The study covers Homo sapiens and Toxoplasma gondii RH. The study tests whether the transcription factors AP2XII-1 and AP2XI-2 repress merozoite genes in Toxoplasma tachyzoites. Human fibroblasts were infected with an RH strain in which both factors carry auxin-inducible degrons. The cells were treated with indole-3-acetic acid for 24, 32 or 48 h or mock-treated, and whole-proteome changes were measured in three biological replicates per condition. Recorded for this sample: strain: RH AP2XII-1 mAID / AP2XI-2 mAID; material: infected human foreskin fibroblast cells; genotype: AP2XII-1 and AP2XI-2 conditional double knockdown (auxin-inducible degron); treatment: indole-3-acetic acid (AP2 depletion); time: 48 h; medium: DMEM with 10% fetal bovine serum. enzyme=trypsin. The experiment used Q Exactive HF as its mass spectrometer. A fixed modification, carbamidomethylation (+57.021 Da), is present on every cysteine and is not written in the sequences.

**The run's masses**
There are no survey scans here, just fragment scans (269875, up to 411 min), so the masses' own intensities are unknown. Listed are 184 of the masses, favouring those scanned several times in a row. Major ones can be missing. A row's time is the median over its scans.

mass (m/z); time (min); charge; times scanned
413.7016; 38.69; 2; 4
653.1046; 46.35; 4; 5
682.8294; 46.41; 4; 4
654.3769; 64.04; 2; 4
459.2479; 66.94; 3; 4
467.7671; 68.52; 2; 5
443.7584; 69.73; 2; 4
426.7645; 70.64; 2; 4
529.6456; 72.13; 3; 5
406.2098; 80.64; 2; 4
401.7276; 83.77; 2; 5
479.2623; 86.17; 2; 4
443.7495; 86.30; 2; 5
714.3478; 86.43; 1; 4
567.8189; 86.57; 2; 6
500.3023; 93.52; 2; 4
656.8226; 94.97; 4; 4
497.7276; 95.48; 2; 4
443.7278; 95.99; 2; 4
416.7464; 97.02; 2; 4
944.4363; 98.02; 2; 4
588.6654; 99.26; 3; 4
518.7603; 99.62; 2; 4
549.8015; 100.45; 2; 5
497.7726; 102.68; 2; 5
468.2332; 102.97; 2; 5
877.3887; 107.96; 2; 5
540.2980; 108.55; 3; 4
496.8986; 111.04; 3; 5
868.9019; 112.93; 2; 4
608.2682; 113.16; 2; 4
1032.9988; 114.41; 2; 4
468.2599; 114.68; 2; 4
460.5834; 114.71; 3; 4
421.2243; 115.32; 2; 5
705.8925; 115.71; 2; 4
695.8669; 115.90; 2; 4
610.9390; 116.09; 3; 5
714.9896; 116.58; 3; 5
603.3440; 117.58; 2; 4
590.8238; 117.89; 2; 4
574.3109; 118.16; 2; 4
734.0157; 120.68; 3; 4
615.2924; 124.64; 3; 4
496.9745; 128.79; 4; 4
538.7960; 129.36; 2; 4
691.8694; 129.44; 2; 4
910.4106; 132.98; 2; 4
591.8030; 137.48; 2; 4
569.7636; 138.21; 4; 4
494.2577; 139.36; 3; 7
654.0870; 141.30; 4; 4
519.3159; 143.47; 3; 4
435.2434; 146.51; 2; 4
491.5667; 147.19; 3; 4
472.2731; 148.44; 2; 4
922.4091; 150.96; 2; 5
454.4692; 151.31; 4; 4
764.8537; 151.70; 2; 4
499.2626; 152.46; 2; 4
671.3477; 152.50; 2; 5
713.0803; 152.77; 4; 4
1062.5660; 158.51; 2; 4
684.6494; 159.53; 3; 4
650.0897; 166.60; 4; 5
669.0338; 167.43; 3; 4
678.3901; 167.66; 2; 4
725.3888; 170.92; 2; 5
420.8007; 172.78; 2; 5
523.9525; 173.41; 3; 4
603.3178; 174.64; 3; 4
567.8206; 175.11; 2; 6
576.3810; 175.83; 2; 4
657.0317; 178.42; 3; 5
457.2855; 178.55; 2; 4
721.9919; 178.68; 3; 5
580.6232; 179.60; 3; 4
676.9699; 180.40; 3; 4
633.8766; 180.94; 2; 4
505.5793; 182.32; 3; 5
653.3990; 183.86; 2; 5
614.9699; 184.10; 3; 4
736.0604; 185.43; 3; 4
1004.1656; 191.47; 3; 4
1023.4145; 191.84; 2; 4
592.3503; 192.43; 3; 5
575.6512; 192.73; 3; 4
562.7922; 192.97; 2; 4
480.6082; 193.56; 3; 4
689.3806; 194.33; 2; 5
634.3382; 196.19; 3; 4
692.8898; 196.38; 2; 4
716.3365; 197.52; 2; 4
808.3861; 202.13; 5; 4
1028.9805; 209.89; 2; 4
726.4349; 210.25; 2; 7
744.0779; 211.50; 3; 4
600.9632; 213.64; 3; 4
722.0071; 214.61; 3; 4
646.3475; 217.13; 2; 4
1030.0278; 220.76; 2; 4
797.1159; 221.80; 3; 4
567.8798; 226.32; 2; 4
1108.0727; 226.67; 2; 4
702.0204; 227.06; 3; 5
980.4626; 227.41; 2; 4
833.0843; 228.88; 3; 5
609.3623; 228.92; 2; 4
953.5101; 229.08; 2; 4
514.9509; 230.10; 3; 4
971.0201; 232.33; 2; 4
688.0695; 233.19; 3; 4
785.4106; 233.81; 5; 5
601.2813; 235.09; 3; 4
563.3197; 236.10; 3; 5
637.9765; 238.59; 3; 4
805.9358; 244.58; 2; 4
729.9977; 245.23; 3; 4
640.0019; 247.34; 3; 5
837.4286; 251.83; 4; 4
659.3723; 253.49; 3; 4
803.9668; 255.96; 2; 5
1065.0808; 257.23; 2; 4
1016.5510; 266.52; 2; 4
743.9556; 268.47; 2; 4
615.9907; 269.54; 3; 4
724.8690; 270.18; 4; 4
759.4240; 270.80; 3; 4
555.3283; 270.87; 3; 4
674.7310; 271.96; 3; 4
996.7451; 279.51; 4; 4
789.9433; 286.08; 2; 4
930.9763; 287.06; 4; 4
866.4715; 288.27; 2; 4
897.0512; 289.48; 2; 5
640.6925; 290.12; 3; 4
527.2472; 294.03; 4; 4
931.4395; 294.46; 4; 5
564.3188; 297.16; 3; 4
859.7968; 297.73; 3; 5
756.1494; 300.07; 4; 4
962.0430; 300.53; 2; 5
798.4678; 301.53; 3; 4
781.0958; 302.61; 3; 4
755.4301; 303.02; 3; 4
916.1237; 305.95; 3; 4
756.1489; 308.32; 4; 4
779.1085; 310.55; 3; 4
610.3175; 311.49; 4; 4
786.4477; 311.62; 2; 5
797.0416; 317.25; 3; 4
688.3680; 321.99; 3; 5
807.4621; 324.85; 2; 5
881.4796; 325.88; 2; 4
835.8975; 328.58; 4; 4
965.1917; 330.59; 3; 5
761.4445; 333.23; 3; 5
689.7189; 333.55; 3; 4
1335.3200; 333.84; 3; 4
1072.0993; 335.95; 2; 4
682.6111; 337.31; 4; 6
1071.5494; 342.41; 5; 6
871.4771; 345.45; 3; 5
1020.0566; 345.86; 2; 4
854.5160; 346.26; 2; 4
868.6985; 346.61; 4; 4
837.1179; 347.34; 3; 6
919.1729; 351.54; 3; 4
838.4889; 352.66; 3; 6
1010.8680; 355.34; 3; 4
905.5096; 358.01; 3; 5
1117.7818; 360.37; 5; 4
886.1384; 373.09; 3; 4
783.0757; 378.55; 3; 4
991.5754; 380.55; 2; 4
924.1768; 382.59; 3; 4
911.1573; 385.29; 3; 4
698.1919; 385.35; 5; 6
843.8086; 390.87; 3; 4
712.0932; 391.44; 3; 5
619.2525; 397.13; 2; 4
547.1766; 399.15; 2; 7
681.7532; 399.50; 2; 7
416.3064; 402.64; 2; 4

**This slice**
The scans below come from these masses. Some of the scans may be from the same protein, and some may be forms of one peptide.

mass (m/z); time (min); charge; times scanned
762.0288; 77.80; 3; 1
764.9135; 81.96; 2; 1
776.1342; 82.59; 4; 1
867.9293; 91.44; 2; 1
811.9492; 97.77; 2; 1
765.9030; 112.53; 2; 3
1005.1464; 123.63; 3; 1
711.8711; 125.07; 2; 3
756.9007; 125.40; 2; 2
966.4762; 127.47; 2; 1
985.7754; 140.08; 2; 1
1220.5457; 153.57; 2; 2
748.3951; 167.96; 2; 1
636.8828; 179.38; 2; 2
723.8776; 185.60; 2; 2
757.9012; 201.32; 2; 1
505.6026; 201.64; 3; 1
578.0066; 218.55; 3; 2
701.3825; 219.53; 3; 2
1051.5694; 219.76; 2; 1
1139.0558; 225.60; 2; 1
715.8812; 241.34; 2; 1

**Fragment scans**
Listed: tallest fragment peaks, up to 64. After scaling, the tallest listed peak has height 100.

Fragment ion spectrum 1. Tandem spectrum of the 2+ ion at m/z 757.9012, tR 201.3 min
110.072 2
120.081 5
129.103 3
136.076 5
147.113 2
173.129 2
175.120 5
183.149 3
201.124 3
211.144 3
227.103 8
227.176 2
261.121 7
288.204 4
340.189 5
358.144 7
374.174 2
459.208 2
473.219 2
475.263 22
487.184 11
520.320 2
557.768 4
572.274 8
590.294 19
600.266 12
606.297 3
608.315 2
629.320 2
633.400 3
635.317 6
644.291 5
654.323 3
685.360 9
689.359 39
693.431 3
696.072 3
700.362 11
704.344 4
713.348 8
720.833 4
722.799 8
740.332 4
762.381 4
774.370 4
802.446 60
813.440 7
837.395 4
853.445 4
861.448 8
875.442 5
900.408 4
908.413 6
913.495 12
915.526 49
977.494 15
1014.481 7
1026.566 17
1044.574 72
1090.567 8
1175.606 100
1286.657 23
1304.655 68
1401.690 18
Peptide matches: {"LPEMELLVDSVNR": "firm"}
Source protein: SAG-related sequence SRS44 (BN1205_081610, B9QEX1, Toxoplasma gondii)
Annotation: 175.12: y1 +R, 475.26: y4 +SVN, 590.29: y5 +D, 689.36: y6 +V, 802.45: y7 +L, 915.53: y8 +L, 1044.57: y9 +E, 1175.61: y10 +M, 1304.66: y11 +E, 1401.69: y12 +P, 211.14: b2 +LP, 340.19: b3 +E, 600.27: b5 +ME, 713.35: b6 +L, 572.27: y5-18, 1026.57: y9-18, 1286.66: y11-18, 183.15: a2, 685.36: a6, 227.10: internal-PE, 227.18: internal-LL, 358.14: internal-PEM, 374.17: internal-MEL, 487.18: internal-PEME

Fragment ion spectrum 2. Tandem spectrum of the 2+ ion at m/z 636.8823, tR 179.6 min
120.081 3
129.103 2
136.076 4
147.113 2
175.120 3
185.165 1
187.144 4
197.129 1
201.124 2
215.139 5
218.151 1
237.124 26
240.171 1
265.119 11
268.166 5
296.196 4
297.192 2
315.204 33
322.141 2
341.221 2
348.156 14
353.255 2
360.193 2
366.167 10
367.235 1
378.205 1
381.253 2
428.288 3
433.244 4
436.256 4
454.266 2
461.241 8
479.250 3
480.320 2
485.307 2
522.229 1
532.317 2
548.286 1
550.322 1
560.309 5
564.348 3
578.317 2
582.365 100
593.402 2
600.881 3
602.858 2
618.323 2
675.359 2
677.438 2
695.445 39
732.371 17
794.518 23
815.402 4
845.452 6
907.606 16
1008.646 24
Peptide matches: {"TYTLVIPGLPAK": "firm"}
Source protein: SAG-related sequence SRS44 (BN1205_081610, B9QEX1, Toxoplasma gondii)
Annotation: 147.11: y1 +K, 218.15: y2 +A, 315.20: y3 +P, 428.29: y4 +L, 485.31: y5 +G, 582.37: y6 +P, 695.45: y7 +I, 794.52: y8 +V, 907.61: y9 +L, 1008.65: y10 +T, 265.12: b2 +TY, 366.17: b3 +T, 479.25: b4 +L, 578.32: b5 +V, 129.10: y1-18, 201.12: y2-17, 297.19: y3-18, 348.16: b3-18, 461.24: b4-18, 560.31: b5-18, 237.12: a2, 550.32: a5, 187.14: internal-TL-28, 197.13: internal-TL-18, 215.14: internal-TL, 268.17: internal-IPG, 360.19: internal-YTL-18, 367.24: internal-VIPG, 378.21: internal-YTL, 381.25: internal-IPGL, 436.26: internal-PGLPA, 136.08: Imm-Y

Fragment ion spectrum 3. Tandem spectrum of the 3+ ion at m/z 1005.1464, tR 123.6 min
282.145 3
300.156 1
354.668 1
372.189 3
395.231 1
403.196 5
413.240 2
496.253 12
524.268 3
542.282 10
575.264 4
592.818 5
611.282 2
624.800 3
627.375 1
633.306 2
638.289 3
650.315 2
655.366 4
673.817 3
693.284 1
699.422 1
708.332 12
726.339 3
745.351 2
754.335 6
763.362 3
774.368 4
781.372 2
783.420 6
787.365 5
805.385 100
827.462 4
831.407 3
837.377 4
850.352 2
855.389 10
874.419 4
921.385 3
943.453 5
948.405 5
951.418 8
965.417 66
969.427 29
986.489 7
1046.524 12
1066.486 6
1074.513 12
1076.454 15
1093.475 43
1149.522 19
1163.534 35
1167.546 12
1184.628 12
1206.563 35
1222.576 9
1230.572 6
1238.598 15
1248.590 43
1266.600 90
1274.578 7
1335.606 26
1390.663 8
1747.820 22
Peptide matches: {"TSEEGIHTNPTVPTTLELQCPPDYSAR": "firm"}
Source protein: SAG-related sequence SRS44 (BN1205_081610, B9QEX1, Toxoplasma gondii)
Annotation: 496.25: y4, 611.28: y5 +D, 708.33: y6 +P, 354.67: y6^2+, 805.39: y7 +P, 403.20: y7^2+, 965.42: y8 +C, 1093.48: y9 +Q, 1206.56: y10 +L, 1335.61: y11 +E, 1747.82: y15, 874.42: y15^2+, 754.34: b7, 855.39: b8 +T, 969.43: b9 +N, 1066.49: b10 +P, 1167.55: b11 +T, 1266.60: b12 +V, 787.37: y7-18, 948.41: y8-17, 1076.45: y9-17, 837.38: b8-18, 951.42: b9-18, 1149.52: b11-18, 575.26: b11-18^2+, 1248.59: b12-18, 624.80: b12-18^2+, 673.82: b13-17^2+, 774.37: b15-18^2+, 831.41: b16-17^2+, 726.34: a7, 1238.60: a12, 282.15: internal-EGI-18, 300.16: internal-EGI, 395.23: internal-PTVP, 413.24: internal-PTTL, 542.28: internal-PTTLE, 655.37: internal-PTTLEL

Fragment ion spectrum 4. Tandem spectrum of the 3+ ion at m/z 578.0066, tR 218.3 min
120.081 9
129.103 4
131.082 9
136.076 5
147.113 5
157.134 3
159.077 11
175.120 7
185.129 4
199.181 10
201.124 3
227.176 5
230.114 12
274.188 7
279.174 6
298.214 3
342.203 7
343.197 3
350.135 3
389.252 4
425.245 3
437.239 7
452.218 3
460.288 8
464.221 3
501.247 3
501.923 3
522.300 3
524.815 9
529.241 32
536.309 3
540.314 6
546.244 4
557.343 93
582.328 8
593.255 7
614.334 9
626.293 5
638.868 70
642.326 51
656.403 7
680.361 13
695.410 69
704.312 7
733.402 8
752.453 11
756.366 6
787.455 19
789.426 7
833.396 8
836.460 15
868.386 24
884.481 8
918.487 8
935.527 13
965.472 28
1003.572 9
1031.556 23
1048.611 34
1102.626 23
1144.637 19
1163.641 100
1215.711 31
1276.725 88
Peptide matches: {"SAALILDIVRPYSSVK": "firm"}
Source protein: SAG-related sequence SRS44 (BN1205_081610, B9QEX1, Toxoplasma gondii)
Annotation: 147.11: y1 +K, 680.36: y6, 836.46: y7 +R, 935.53: y8 +V, 1048.61: y9 +I, 524.82: y9^2+, 1163.64: y10 +D, 582.33: y10^2+, 1276.73: y11 +L, 638.87: y11^2+, 695.41: y12^2+ +I, 787.46: y14^2+ +AL, 159.08: b2 +SA, 230.11: b3 +A, 343.20: b4 +L, 129.10: y1-18, 131.08: a2, 157.13: internal-AL-28, 185.13: internal-AL, 199.18: internal-LI-28, 227.18: internal-LI, 298.21: internal-ALI, 342.20: internal-ILD, 136.08: Imm-Y
Likely interfering peptide: DYLHLPPEIVPATLR, 3+, precursor 578.66. Ions: 175.12: y1, 389.25: y3, 460.29: y4, 529.24: b4, 557.34: y5, 642.33: b5, 965.47: b8

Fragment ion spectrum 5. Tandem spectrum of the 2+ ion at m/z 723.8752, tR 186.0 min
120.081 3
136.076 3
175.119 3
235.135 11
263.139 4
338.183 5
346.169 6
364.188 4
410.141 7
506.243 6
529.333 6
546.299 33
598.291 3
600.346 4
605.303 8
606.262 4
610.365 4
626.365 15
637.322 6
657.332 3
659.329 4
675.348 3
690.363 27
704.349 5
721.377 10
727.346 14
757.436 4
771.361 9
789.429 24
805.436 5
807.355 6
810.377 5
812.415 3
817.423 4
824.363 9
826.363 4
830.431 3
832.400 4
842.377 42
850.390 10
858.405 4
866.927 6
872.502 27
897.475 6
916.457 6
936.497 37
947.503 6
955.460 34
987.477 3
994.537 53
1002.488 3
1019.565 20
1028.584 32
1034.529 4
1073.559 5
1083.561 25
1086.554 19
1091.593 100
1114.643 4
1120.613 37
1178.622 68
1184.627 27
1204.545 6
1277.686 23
Peptide matches: {"VYTFFVGM[Oxidation]LPTR": "firm"}
Source protein: SAG-related sequence SRS44 (BN1205_081610, B9QEX1, Toxoplasma gondii)
Annotation: 175.12: y1 +R, 690.36: y6, 789.43: y7 +V, 936.50: y8 +F, 1083.56: y9 +F, 1184.63: y10 +T, 263.14: b2 +VY, 364.19: b3 +T, 626.37: y6-64, 872.50: y8-64, 1019.57: y9-64, 1120.61: y10-64, 120.08: Imm-F, 136.08: Imm-Y
Likely interfering peptide: APVSPPFLYGLER, 2+, precursor 723.40. Ions: 994.54: y8, 1091.59: y9, 1178.62: y10, 1277.69: y11

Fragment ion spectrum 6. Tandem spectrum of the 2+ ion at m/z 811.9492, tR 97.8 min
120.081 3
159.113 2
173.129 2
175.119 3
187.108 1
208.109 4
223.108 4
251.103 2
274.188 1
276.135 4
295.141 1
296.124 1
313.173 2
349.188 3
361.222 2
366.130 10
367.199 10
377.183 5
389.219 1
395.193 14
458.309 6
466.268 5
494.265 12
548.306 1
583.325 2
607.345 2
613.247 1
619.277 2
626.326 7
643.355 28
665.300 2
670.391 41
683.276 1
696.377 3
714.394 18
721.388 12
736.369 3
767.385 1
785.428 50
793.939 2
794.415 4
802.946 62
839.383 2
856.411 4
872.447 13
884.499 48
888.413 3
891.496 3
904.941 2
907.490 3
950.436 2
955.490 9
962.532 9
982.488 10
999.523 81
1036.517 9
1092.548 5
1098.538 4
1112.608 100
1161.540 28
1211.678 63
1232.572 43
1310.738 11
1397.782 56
Peptide matches: {"QPSVVLDVAAPGQSVR": "firm"}
Source protein: SAG-related sequence SRS44 (BN1205_081610, B9QEX1, Toxoplasma gondii)
Annotation: 175.12: y1 +R, 274.19: y2 +V, 361.22: y3 +S, 643.36: y6 +PGQ, 714.39: y7 +A, 785.43: y8 +A, 884.50: y9 +V, 999.52: y10 +D, 1112.61: y11 +L, 1211.68: y12 +V, 1310.74: y13 +V, 1397.78: y14 +S, 626.33: y6-17, 696.38: y7-18, 982.49: y10-17, 208.11: b2-18, 295.14: b3-18, 296.12: b3-17, 395.19: b4-17, 494.27: b5-17, 607.35: b6-17, 721.39: b7-18, 891.50: b9-18, 962.53: b10-18, 802.95: precursor-18^2+, 159.11: internal-SV-28, 187.11: internal-SV
Likely interfering peptide: SYDVPPPPM[Oxidation]EPDHPFYSNISK, 3+, precursor 811.71. Ions: 251.10: b2, 366.13: b3, 548.31: y5, 955.49: y8, 1092.55: y9

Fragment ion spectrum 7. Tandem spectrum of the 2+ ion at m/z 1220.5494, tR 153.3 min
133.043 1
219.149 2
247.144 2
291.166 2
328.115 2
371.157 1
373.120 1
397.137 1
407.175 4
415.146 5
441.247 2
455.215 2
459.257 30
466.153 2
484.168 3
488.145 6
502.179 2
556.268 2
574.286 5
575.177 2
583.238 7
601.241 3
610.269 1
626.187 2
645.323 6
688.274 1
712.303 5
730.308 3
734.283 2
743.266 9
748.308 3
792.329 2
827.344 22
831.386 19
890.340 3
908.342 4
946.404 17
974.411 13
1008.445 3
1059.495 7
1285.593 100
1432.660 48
Peptide matches: {"FVCPDDSSVFPEIDGEADPASGK with an M+1 precursor": "firm"}
Source protein: SAG-related sequence SRS44 (BN1205_081610, B9QEX1, Toxoplasma gondii)
Annotation: 291.17: y3 +SGK, 459.26: y5 +PA, 574.29: y6 +D, 645.32: y7 +A, 831.39: y9 +GE, 946.40: y10 +D, 1059.50: y11 +I, 1285.59: y13 +PE, 1432.66: y14 +F, 247.14: b2 +FV, 407.18: b3 +C, 734.28: b6 +PDD, 908.34: b8 +SS, 441.25: y5-18, 556.27: y6-18, 1008.45: y20-17^2+, 601.24: b5-18, 890.34: b8-18, 219.15: a2, 328.12: internal-PDD, 371.16: internal-DPAS, 373.12: internal-CPD, 415.15: internal-PDDS, 455.22: internal-PEID, 488.15: internal-CPDD, 502.18: internal-PDDSS, 133.04: Imm-C(cam)

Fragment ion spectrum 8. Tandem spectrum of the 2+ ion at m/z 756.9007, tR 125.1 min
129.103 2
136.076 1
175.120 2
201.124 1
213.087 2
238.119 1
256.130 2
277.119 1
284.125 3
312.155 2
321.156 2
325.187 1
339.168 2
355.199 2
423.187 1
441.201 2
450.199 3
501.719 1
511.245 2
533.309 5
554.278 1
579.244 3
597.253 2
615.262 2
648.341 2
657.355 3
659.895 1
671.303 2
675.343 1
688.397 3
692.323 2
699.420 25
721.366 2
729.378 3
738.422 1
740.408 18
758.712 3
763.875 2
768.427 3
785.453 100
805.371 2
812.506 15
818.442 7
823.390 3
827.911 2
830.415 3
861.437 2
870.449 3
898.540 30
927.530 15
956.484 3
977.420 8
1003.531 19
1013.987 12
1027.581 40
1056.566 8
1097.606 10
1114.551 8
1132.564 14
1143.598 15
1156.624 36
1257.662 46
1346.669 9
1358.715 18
Peptide matches: {"GPTTEEIPSALLER": "firm"}
Source protein: SAG-related sequence SRS44 (BN1205_081610, B9QEX1, Toxoplasma gondii)
Annotation: 175.12: y1 +R, 688.40: y6, 785.45: y7 +P, 898.54: y8 +I, 1027.58: y9 +E, 1156.62: y10 +E, 1257.66: y11 +T, 1358.72: y12 +T, 256.13: b3 +GPT, 615.26: b6 +TEE, 768.43: y7-17, 238.12: b3-18, 339.17: b4-18, 597.25: b6-18

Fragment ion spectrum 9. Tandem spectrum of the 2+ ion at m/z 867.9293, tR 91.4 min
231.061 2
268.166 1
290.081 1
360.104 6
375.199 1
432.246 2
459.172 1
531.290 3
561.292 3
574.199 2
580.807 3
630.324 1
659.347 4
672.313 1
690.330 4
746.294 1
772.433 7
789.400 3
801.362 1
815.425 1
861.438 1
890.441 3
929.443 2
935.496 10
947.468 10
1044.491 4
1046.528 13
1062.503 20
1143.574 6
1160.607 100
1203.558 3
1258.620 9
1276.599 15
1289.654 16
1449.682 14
Peptide matches: {"VSVCEPQYLQGVAER": "firm"}
Source protein: SAG-related sequence SRS44 (BN1205_081610, B9QEX1, Toxoplasma gondii)
Annotation: 375.20: y3 +AER, 531.29: y5 +GV, 659.35: y6 +Q, 772.43: y7 +L, 935.50: y8 +Y, 1160.61: y10 +PQ, 580.81: y10^2+, 1289.65: y11 +E, 1449.68: y12 +C, 1046.53: y9-17, 1143.57: y10-17, 268.17: b3-18, 290.08: internal-CE, 630.32: internal-PQYLQ

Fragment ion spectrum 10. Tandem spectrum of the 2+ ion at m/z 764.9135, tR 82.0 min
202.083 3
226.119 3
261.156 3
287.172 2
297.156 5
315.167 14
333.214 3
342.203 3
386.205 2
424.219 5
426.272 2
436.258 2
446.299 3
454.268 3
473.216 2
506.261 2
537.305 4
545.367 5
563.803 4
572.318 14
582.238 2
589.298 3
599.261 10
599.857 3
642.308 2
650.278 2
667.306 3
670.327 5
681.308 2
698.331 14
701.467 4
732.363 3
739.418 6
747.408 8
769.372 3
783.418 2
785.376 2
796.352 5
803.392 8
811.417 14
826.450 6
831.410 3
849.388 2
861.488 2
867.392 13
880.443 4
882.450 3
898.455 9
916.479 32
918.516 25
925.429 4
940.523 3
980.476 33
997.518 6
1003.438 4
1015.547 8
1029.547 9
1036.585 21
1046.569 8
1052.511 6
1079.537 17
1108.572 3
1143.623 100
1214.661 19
Peptide matches: {"NSLAPQGCGVVISVK": "firm"}
Source protein: SAG-related sequence SRS44 (BN1205_081610, B9QEX1, Toxoplasma gondii)
Annotation: 333.21: y3 +SVK, 446.30: y4 +I, 545.37: y5 +V, 861.49: y8 +CGV, 918.52: y9 +G, 1046.57: y10 +Q, 1143.62: y11 +P, 572.32: y11^2+, 1214.66: y12 +A, 202.08: b2 +NS, 315.17: b3 +L, 386.21: b4 +A, 1029.55: y10-17, 563.80: y11-17^2+, 297.16: b3-18, 287.17: a3, 226.12: internal-PQ, 599.26: internal-PQGCGV

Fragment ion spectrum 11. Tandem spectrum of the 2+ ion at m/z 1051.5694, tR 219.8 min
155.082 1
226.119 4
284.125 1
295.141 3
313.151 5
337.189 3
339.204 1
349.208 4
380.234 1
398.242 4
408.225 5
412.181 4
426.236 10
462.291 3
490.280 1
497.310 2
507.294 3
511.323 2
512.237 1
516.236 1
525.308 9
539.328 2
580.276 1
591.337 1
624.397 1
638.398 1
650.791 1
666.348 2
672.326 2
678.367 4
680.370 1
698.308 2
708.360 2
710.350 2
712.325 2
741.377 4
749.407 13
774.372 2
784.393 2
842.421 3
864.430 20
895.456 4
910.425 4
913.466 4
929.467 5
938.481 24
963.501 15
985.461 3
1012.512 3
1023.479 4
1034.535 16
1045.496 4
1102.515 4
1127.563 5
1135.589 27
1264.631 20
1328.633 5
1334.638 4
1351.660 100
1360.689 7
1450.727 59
Peptide matches: {"ILPGASLVSETAVDASEITTK": "firm"}
Source protein: SAG-related sequence SRS44 (BN1205_081610, B9QEX1, Toxoplasma gondii)
Annotation: 349.21: y3 +TTK, 462.29: y4 +I, 591.34: y5 +E, 678.37: y6 +S, 749.41: y7 +A, 864.43: y8 +D, 963.50: y9 +V, 1034.54: y10 +A, 1135.59: y11 +T, 1264.63: y12 +E, 1351.66: y13 +S, 1450.73: y14 +V, 938.48: y19^2+, 1334.64: y13-17, 929.47: y19-18^2+, 155.08: internal-PG, 226.12: internal-PGA, 313.15: internal-PGAS, 339.20: internal-LPGA, 426.24: internal-PGASL

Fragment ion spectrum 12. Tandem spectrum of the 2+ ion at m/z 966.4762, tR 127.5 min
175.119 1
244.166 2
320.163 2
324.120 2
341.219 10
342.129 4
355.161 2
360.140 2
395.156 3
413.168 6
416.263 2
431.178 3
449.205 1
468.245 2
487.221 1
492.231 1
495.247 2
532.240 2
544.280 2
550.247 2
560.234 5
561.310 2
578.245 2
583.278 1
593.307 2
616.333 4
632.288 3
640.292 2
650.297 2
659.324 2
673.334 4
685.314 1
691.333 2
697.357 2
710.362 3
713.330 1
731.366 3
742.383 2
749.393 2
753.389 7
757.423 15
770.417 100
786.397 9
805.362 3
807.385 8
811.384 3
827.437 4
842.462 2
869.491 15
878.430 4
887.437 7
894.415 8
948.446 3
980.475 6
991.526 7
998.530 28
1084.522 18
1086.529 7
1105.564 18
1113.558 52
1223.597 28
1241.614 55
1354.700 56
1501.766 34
Peptide matches: {"EETAFLQDEVPGAELQR": "firm"}
Source protein: SAG-related sequence SRS44 (BN1205_081610, B9QEX1, Toxoplasma gondii)
Annotation: 175.12: y1 +R, 416.26: y3 +LQ, 770.42: y7, 869.49: y8 +V, 998.53: y9 +E, 1113.56: y10 +D, 1241.61: y11 +Q, 1354.70: y12 +L, 1501.77: y13 +F, 360.14: b3 +EET, 431.18: b4 +A, 578.25: b5 +F, 691.33: b6 +L, 753.39: y7-17, 1223.60: y11-18, 742.38: y13-18^2+, 342.13: b3-18, 413.17: b4-18, 560.23: b5-18, 320.16: internal-TAF, 355.16: internal-PGAE, 449.21: internal-ETAF, 468.25: internal-PGAEL

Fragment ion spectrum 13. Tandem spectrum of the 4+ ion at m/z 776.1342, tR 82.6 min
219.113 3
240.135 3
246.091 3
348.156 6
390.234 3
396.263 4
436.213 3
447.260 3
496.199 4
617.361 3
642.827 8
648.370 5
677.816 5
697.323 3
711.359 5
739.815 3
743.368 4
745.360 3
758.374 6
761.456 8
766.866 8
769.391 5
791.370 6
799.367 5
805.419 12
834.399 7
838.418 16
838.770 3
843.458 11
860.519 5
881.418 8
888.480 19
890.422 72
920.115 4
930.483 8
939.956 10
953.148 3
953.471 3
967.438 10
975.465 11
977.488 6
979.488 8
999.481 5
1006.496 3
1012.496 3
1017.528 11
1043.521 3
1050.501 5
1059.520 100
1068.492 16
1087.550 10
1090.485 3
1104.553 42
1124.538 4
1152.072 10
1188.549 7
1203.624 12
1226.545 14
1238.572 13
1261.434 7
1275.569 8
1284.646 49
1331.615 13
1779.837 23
Peptide matches: {"GGMVEDPIGKPAAVPTCHPQESPEGIAAGTK": "good"}
Source protein: SAG-related sequence SRS44 (BN1205_081610, B9QEX1, Toxoplasma gondii)
Annotation: 447.26: y5, 617.36: y7 +GI, 843.46: y9 +PE, 930.48: y10 +S, 1284.65: y13 +PQE, 642.83: y13^2+, 711.36: y14^2+ +H, 791.37: y15^2+ +C, 1779.84: y17 +PT, 890.42: y17^2+, 939.96: y18^2+ +V, 975.47: y19^2+ +A, 1152.07: y23^2+, 246.09: b3 +GGM, 799.37: b8, 881.42: y17-18^2+, 240.14: internal-PAA, 396.26: internal-PIGK, 496.20: internal-PTCH

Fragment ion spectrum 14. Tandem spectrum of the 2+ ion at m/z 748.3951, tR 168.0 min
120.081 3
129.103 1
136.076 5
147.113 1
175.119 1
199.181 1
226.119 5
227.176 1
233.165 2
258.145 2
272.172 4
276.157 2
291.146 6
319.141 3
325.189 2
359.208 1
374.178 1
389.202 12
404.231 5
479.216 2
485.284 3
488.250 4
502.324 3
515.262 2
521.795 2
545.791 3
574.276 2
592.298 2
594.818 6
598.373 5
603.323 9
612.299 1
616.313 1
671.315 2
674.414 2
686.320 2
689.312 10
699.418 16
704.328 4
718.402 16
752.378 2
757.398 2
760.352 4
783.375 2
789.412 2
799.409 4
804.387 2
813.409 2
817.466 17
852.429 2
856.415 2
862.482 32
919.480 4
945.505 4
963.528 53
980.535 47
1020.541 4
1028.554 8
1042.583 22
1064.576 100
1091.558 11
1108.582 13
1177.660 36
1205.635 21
Peptide matches: {"GGGFLTTYTLNVPR": "good"}
Source protein: SAG-related sequence SRS44 (BN1205_081610, B9QEX1, Toxoplasma gondii)
Annotation: 175.12: y1 +R, 272.17: y2 +P, 485.28: y4 +NV, 598.37: y5 +L, 699.42: y6 +T, 862.48: y7 +Y, 963.53: y8 +T, 1064.58: y9 +T, 1177.66: y10 +L, 319.14: b4, 515.26: b6-18, 616.31: b7-18, 291.15: a4, 120.08: Imm-F, 136.08: Imm-Y
Likely interfering peptide: AGYPQYVSEILEK, 2+, precursor 748.89. Ions: 147.11: y1, 276.16: y2, 502.32: y4, 718.40: y6, 817.47: y7, 980.54: y8

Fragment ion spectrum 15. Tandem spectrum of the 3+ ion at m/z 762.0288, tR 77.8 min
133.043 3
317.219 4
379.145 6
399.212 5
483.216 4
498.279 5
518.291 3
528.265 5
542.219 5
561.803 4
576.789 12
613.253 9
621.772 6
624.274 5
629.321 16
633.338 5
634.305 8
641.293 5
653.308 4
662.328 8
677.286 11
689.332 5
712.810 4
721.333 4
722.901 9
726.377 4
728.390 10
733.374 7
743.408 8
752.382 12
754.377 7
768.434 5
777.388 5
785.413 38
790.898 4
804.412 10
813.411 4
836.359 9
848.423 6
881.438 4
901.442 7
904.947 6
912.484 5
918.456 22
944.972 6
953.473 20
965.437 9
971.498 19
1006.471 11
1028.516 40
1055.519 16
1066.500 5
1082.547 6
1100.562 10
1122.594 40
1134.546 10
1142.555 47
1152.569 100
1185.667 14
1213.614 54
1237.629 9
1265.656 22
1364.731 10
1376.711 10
Peptide matches: {"FACPNNSEVLPHNAVSDDGLK": "firm"}
Source protein: SAG-related sequence SRS44 (BN1205_081610, B9QEX1, Toxoplasma gondii)
Annotation: 317.22: y3 +GLK, 634.31: y6 +SDD, 733.37: y7 +V, 804.41: y8 +A, 918.46: y9 +N, 1055.52: y10 +H, 528.27: y10^2+, 1152.57: y11 +P, 576.79: y11^2+, 1265.66: y12 +L, 1364.73: y13 +V, 790.90: y15^2+ +SE, 904.95: y17^2+ +NN, 953.47: y18^2+ +P, 689.33: y19^3+ +C, 379.15: b3 +FAC, 641.29: internal-PNNSEV, 133.04: Imm-C(cam)

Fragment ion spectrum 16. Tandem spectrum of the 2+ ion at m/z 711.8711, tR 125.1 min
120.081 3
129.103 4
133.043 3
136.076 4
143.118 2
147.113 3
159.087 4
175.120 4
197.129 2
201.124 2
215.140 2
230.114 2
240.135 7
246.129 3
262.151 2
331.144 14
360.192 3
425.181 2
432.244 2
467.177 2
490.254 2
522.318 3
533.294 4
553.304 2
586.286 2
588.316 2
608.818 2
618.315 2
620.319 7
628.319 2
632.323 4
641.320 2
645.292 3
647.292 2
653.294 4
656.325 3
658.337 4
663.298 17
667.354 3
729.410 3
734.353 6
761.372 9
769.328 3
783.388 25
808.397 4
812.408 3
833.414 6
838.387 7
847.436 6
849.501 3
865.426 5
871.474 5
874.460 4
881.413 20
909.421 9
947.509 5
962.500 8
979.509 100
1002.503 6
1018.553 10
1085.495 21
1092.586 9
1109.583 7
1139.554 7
Peptide matches: {"GLCLPVYSTDVAK": "firm"}
Source protein: SAG-related sequence SRS44 (BN1205_081610, B9QEX1, Toxoplasma gondii)
Annotation: 147.11: y1 +K, 432.24: y4 +DVA, 533.29: y5 +T, 620.32: y6 +S, 783.39: y7 +Y, 979.51: y9 +PV, 490.25: y9^2+, 1092.59: y10 +L, 331.14: b3 +GLC, 129.10: y1-18, 201.12: y2-17, 865.43: y8-17, 962.50: y9-17, 143.12: a2, 197.13: internal-PV, 360.19: internal-PVY, 467.18: internal-YSTD, 663.30: internal-PVYSTD, 133.04: Imm-C(cam), 136.08: Imm-Y

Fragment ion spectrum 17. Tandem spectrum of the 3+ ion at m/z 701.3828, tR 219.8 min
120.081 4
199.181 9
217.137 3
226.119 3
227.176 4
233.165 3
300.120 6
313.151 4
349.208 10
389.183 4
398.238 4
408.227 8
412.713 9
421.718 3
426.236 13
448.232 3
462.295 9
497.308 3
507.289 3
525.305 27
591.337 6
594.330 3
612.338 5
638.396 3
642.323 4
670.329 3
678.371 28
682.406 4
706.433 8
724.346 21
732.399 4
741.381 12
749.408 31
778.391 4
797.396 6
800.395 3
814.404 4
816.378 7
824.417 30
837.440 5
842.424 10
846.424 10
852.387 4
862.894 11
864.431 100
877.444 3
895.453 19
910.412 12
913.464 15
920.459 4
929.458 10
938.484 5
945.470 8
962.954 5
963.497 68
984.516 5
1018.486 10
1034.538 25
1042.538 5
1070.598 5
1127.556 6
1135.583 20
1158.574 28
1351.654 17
The same neutral mass as scan 11, at another charge and at about the same time. The peaks in common include scan 11's y6, y7, y8, y9, y10, y11, y13 and y19^2+.
Peptide matches: {"ILPGASLVSETAVDASEITTK": "firm"}
Source protein: SAG-related sequence SRS44 (BN1205_081610, B9QEX1, Toxoplasma gondii)
Annotation: 349.21: y3 +TTK, 462.30: y4 +I, 591.34: y5 +E, 678.37: y6 +S, 749.41: y7 +A, 864.43: y8 +D, 963.50: y9 +V, 1034.54: y10 +A, 1135.58: y11 +T, 1351.65: y13 +SE, 938.48: y19^2+, 227.18: b2 +IL, 846.42: y8-18, 199.18: a2, 226.12: internal-PGA, 313.15: internal-PGAS, 426.24: internal-PGASL, 525.31: internal-PGASLV

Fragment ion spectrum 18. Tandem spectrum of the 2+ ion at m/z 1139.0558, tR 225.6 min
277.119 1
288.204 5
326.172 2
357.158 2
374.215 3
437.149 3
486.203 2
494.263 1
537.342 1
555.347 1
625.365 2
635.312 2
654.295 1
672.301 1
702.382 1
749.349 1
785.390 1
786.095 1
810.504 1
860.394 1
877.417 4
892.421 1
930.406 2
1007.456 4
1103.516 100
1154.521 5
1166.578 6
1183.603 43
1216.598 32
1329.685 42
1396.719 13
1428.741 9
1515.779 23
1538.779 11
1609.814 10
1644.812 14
Peptide matches: {"FECPVESVLLPEQAMSGDIR": "firm"}
Source protein: SAG-related sequence SRS44 (BN1205_081610, B9QEX1, Toxoplasma gondii)
Annotation: 288.20: y2 +IR, 877.42: y8, 1103.52: y10 +PE, 1216.60: y11 +L, 1329.69: y12 +L, 1428.74: y13 +V, 1515.78: y14 +S, 1644.81: y15 +E, 277.12: b2 +FE, 437.15: b3 +C, 860.39: y8-17, 930.41: b8-18, 326.17: internal-PVE, 357.16: internal-CPV, 486.20: internal-ECPV

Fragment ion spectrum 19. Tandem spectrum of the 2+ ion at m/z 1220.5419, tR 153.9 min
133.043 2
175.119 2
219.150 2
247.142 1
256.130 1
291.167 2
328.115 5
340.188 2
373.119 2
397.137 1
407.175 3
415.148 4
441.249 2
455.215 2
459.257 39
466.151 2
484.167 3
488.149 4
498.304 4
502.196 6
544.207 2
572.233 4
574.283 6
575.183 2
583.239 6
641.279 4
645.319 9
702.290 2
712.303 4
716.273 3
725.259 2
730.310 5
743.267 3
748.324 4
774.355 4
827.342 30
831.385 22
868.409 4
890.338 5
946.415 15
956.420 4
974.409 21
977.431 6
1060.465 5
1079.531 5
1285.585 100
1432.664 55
Peptide matches: {"FVCPDDSSVFPEIDGEADPASGK with an M+1 precursor": "firm"}
Source protein: SAG-related sequence SRS44 (BN1205_081610, B9QEX1, Toxoplasma gondii)
Annotation: 291.17: y3 +SGK, 459.26: y5 +PA, 574.28: y6 +D, 645.32: y7 +A, 774.36: y8 +E, 831.39: y9 +G, 946.42: y10 +D, 1285.59: y13 +PEI, 1432.66: y14 +F, 247.14: b2 +FV, 407.18: b3 +C, 441.25: y5-18, 716.27: b6-18, 890.34: b8-18, 219.15: a2, 256.13: internal-PAS, 328.12: internal-PDD, 340.19: internal-PEI, 373.12: internal-CPD, 415.15: internal-PDDS, 455.22: internal-PEID, 488.15: internal-CPDD, 641.28: internal-PEIDGE, 133.04: Imm-C(cam)

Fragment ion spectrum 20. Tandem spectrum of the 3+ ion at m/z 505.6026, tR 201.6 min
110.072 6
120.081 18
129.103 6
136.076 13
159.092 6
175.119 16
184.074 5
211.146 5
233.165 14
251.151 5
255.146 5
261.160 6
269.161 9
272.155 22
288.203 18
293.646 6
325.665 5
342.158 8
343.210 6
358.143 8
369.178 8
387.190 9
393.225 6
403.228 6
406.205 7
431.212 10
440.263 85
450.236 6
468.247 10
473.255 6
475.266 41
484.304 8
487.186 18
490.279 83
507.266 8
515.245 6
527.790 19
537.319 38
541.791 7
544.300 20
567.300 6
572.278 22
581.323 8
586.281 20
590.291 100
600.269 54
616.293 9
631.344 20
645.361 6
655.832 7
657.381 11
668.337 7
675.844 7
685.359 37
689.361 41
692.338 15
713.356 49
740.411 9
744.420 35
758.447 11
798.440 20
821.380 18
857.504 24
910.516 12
Same neutral mass as scan 1, in a different charge state and at about the same time. Shared peaks include scan 1's b2, b5, b6, y1, y4, y5 and y6.
Peptide matches: {"LPEMELLVDSVNR": "firm"}
Source protein: SAG-related sequence SRS44 (BN1205_081610, B9QEX1, Toxoplasma gondii)
Annotation: 175.12: y1 +R, 475.27: y4 +SVN, 590.29: y5 +D, 689.36: y6 +V, 211.15: b2 +LP, 600.27: b5 +EME, 713.36: b6 +L, 572.28: y5-18, 685.36: a6, 358.14: internal-PEM, 487.19: internal-PEME

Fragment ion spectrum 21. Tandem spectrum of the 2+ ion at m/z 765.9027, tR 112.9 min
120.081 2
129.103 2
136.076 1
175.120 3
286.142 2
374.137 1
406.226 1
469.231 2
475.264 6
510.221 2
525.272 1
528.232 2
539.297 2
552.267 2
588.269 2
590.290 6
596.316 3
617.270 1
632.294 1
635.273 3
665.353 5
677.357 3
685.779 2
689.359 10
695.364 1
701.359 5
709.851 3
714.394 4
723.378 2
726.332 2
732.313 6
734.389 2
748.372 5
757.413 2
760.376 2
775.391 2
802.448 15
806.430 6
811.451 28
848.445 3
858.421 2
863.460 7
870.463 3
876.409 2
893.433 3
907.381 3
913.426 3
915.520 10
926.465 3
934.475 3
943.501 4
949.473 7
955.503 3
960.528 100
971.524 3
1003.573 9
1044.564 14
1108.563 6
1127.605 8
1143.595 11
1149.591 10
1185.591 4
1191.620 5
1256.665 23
Relative to scan 1, this peptide measures about 16.00 Da heavier. Shared peaks include scan 1's y1, y4, y5, y6, y7, y8 and y9. Shifted by that mass: that scan's y10 to 1191.62.
Peptide matches: {"LPEM[Oxidation]ELLVDSVNR": "good"}
Source protein: SAG-related sequence SRS44 (BN1205_081610, B9QEX1, Toxoplasma gondii)
Annotation: 175.12: y1 +R, 475.26: y4 +SVN, 590.29: y5 +D, 689.36: y6 +V, 802.45: y7 +L, 915.52: y8 +L, 1044.56: y9 +E, 1191.62: y10 +M[Oxidation], 596.32: y10^2+, 1127.61: y10-64, 552.27: b5-64, 665.35: b6-64

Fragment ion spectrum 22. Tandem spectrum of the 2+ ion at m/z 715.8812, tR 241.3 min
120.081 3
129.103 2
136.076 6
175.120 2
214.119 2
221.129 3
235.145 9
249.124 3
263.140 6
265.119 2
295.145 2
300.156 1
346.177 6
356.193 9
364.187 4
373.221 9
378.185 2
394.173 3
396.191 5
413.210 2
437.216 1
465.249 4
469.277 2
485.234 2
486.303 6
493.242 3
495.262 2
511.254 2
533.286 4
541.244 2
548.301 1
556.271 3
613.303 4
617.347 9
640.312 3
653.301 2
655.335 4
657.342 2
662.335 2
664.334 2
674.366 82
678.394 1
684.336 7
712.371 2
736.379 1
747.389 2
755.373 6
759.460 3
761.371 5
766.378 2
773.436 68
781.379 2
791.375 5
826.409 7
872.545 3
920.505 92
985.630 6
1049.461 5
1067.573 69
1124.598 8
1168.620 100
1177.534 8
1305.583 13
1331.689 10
Relative to scan 5, this peptide measures about 15.99 Da lighter. Shared peaks include that scan's b2, b3 and y1. Shifted by that mass: that scan's y6 to 674.37, y7 to 773.44, y8 to 920.51, y9 to 1067.57, y10 to 1168.62.
Peptide matches: {"VYTFFVGMLPTR": "firm"}
Source protein: SAG-related sequence SRS44 (BN1205_081610, B9QEX1, Toxoplasma gondii)
Annotation: 175.12: y1 +R, 373.22: y3 +PT, 486.30: y4 +L, 617.35: y5 +M, 674.37: y6 +G, 773.44: y7 +V, 920.51: y8 +F, 1067.57: y9 +F, 1168.62: y10 +T, 1331.69: y11 +Y, 263.14: b2 +VY, 364.19: b3 +T, 511.25: b4 +F, 356.19: y3-17, 469.28: y4-17, 657.34: y6-17, 346.18: b3-18, 493.24: b4-18, 640.31: b5-18, 235.15: a2, 221.13: internal-TF-28, 249.12: internal-TF, 265.12: internal-YT, 295.15: internal-FF, 378.19: internal-TFF-18, 396.19: internal-TFF, 495.26: internal-TFFV, 120.08: Imm-F, 136.08: Imm-Y

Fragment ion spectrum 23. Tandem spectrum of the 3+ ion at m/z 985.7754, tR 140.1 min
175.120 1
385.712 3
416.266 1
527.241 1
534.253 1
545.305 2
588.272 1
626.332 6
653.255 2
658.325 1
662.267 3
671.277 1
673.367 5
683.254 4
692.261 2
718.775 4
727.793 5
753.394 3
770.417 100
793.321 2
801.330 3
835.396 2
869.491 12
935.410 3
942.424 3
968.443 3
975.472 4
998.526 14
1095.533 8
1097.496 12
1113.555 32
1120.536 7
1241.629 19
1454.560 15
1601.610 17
Relative to scan 12, the neutral mass is about 1023.37 Da heavier. Recurring here: scan 12's y1, y3, y7, y8, y9, y10 and y11. Shifted by that mass: scan 12's b4 to 1454.56 (b13 here), b5 to 1601.61 (b14 here).
Peptide matches: {"MTGDSCDTREETAFLQDEVPGAELQR": "good"}
Source protein: SAG-related sequence SRS44 (BN1205_081610, B9QEX1, Toxoplasma gondii)
Annotation: 175.12: y1 +R, 416.27: y3 +LQ, 545.31: y4 +E, 673.37: y6 +GA, 770.42: y7 +P, 385.71: y7^2+, 869.49: y8 +V, 998.53: y9 +E, 1113.56: y10 +D, 1241.63: y11 +Q, 692.26: b12^2+, 1454.56: b13 +A, 727.79: b13^2+, 1601.61: b14 +F, 801.33: b14^2+, 753.39: y7-17, 1095.53: y10-18, 683.25: b12-18^2+, 718.78: b13-18^2+

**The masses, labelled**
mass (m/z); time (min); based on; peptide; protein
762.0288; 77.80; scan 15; FACPNNSEVLPHNAVSDDGLK; SAG-related sequence SRS44 (B9QEX1)
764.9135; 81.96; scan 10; NSLAPQGCGVVISVK; SAG-related sequence SRS44 (B9QEX1)
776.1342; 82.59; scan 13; GGMVEDPIGKPAAVPTCHPQESPEGIAAGTK; SAG-related sequence SRS44 (B9QEX1)
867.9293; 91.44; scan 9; VSVCEPQYLQGVAER; SAG-related sequence SRS44 (B9QEX1)
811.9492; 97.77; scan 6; QPSVVLDVAAPGQSVR; SAG-related sequence SRS44 (B9QEX1)
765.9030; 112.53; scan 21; LPEM[Oxidation]ELLVDSVNR; SAG-related sequence SRS44 (B9QEX1)
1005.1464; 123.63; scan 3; TSEEGIHTNPTVPTTLELQCPPDYSAR; SAG-related sequence SRS44 (B9QEX1)
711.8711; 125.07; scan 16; GLCLPVYSTDVAK; SAG-related sequence SRS44 (B9QEX1)
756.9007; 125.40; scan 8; GPTTEEIPSALLER; SAG-related sequence SRS44 (B9QEX1)
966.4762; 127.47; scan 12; EETAFLQDEVPGAELQR; SAG-related sequence SRS44 (B9QEX1)
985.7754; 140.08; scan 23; MTGDSCDTREETAFLQDEVPGAELQR; SAG-related sequence SRS44 (B9QEX1)
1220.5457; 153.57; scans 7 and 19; FVCPDDSSVFPEIDGEADPASGK with an M+1 precursor; SAG-related sequence SRS44 (B9QEX1)
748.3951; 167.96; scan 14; GGGFLTTYTLNVPR; SAG-related sequence SRS44 (B9QEX1)
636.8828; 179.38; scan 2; TYTLVIPGLPAK; SAG-related sequence SRS44 (B9QEX1)
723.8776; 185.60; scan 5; VYTFFVGM[Oxidation]LPTR; SAG-related sequence SRS44 (B9QEX1)
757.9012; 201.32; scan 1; LPEMELLVDSVNR; SAG-related sequence SRS44 (B9QEX1)
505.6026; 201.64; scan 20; LPEMELLVDSVNR; SAG-related sequence SRS44 (B9QEX1)
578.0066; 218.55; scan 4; SAALILDIVRPYSSVK; SAG-related sequence SRS44 (B9QEX1)
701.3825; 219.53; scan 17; ILPGASLVSETAVDASEITTK; SAG-related sequence SRS44 (B9QEX1)
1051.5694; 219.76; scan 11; ILPGASLVSETAVDASEITTK; SAG-related sequence SRS44 (B9QEX1)
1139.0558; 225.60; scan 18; FECPVESVLLPEQAMSGDIR; SAG-related sequence SRS44 (B9QEX1)
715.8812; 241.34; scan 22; VYTFFVGMLPTR; SAG-related sequence SRS44 (B9QEX1)

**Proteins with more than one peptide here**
- Scans 1, 2, 3, 4, 5, 6, 7, 8, 9, 10, 11, 12, 13, 14, 15, 16, 17, 18, 19, 20, 21, 22 and 23: 18 peptides of SAG-related sequence SRS44 (BN1205_081610, B9QEX1, Toxoplasma gondii). These scans cover residues 15-34, 79-90, 146-161, 219-232, 262-329, 373-384, 395-409, 419-433, 556-582, 646-666, 712-738, 746-758, 762-784 and 788-813 of its 2347 residues.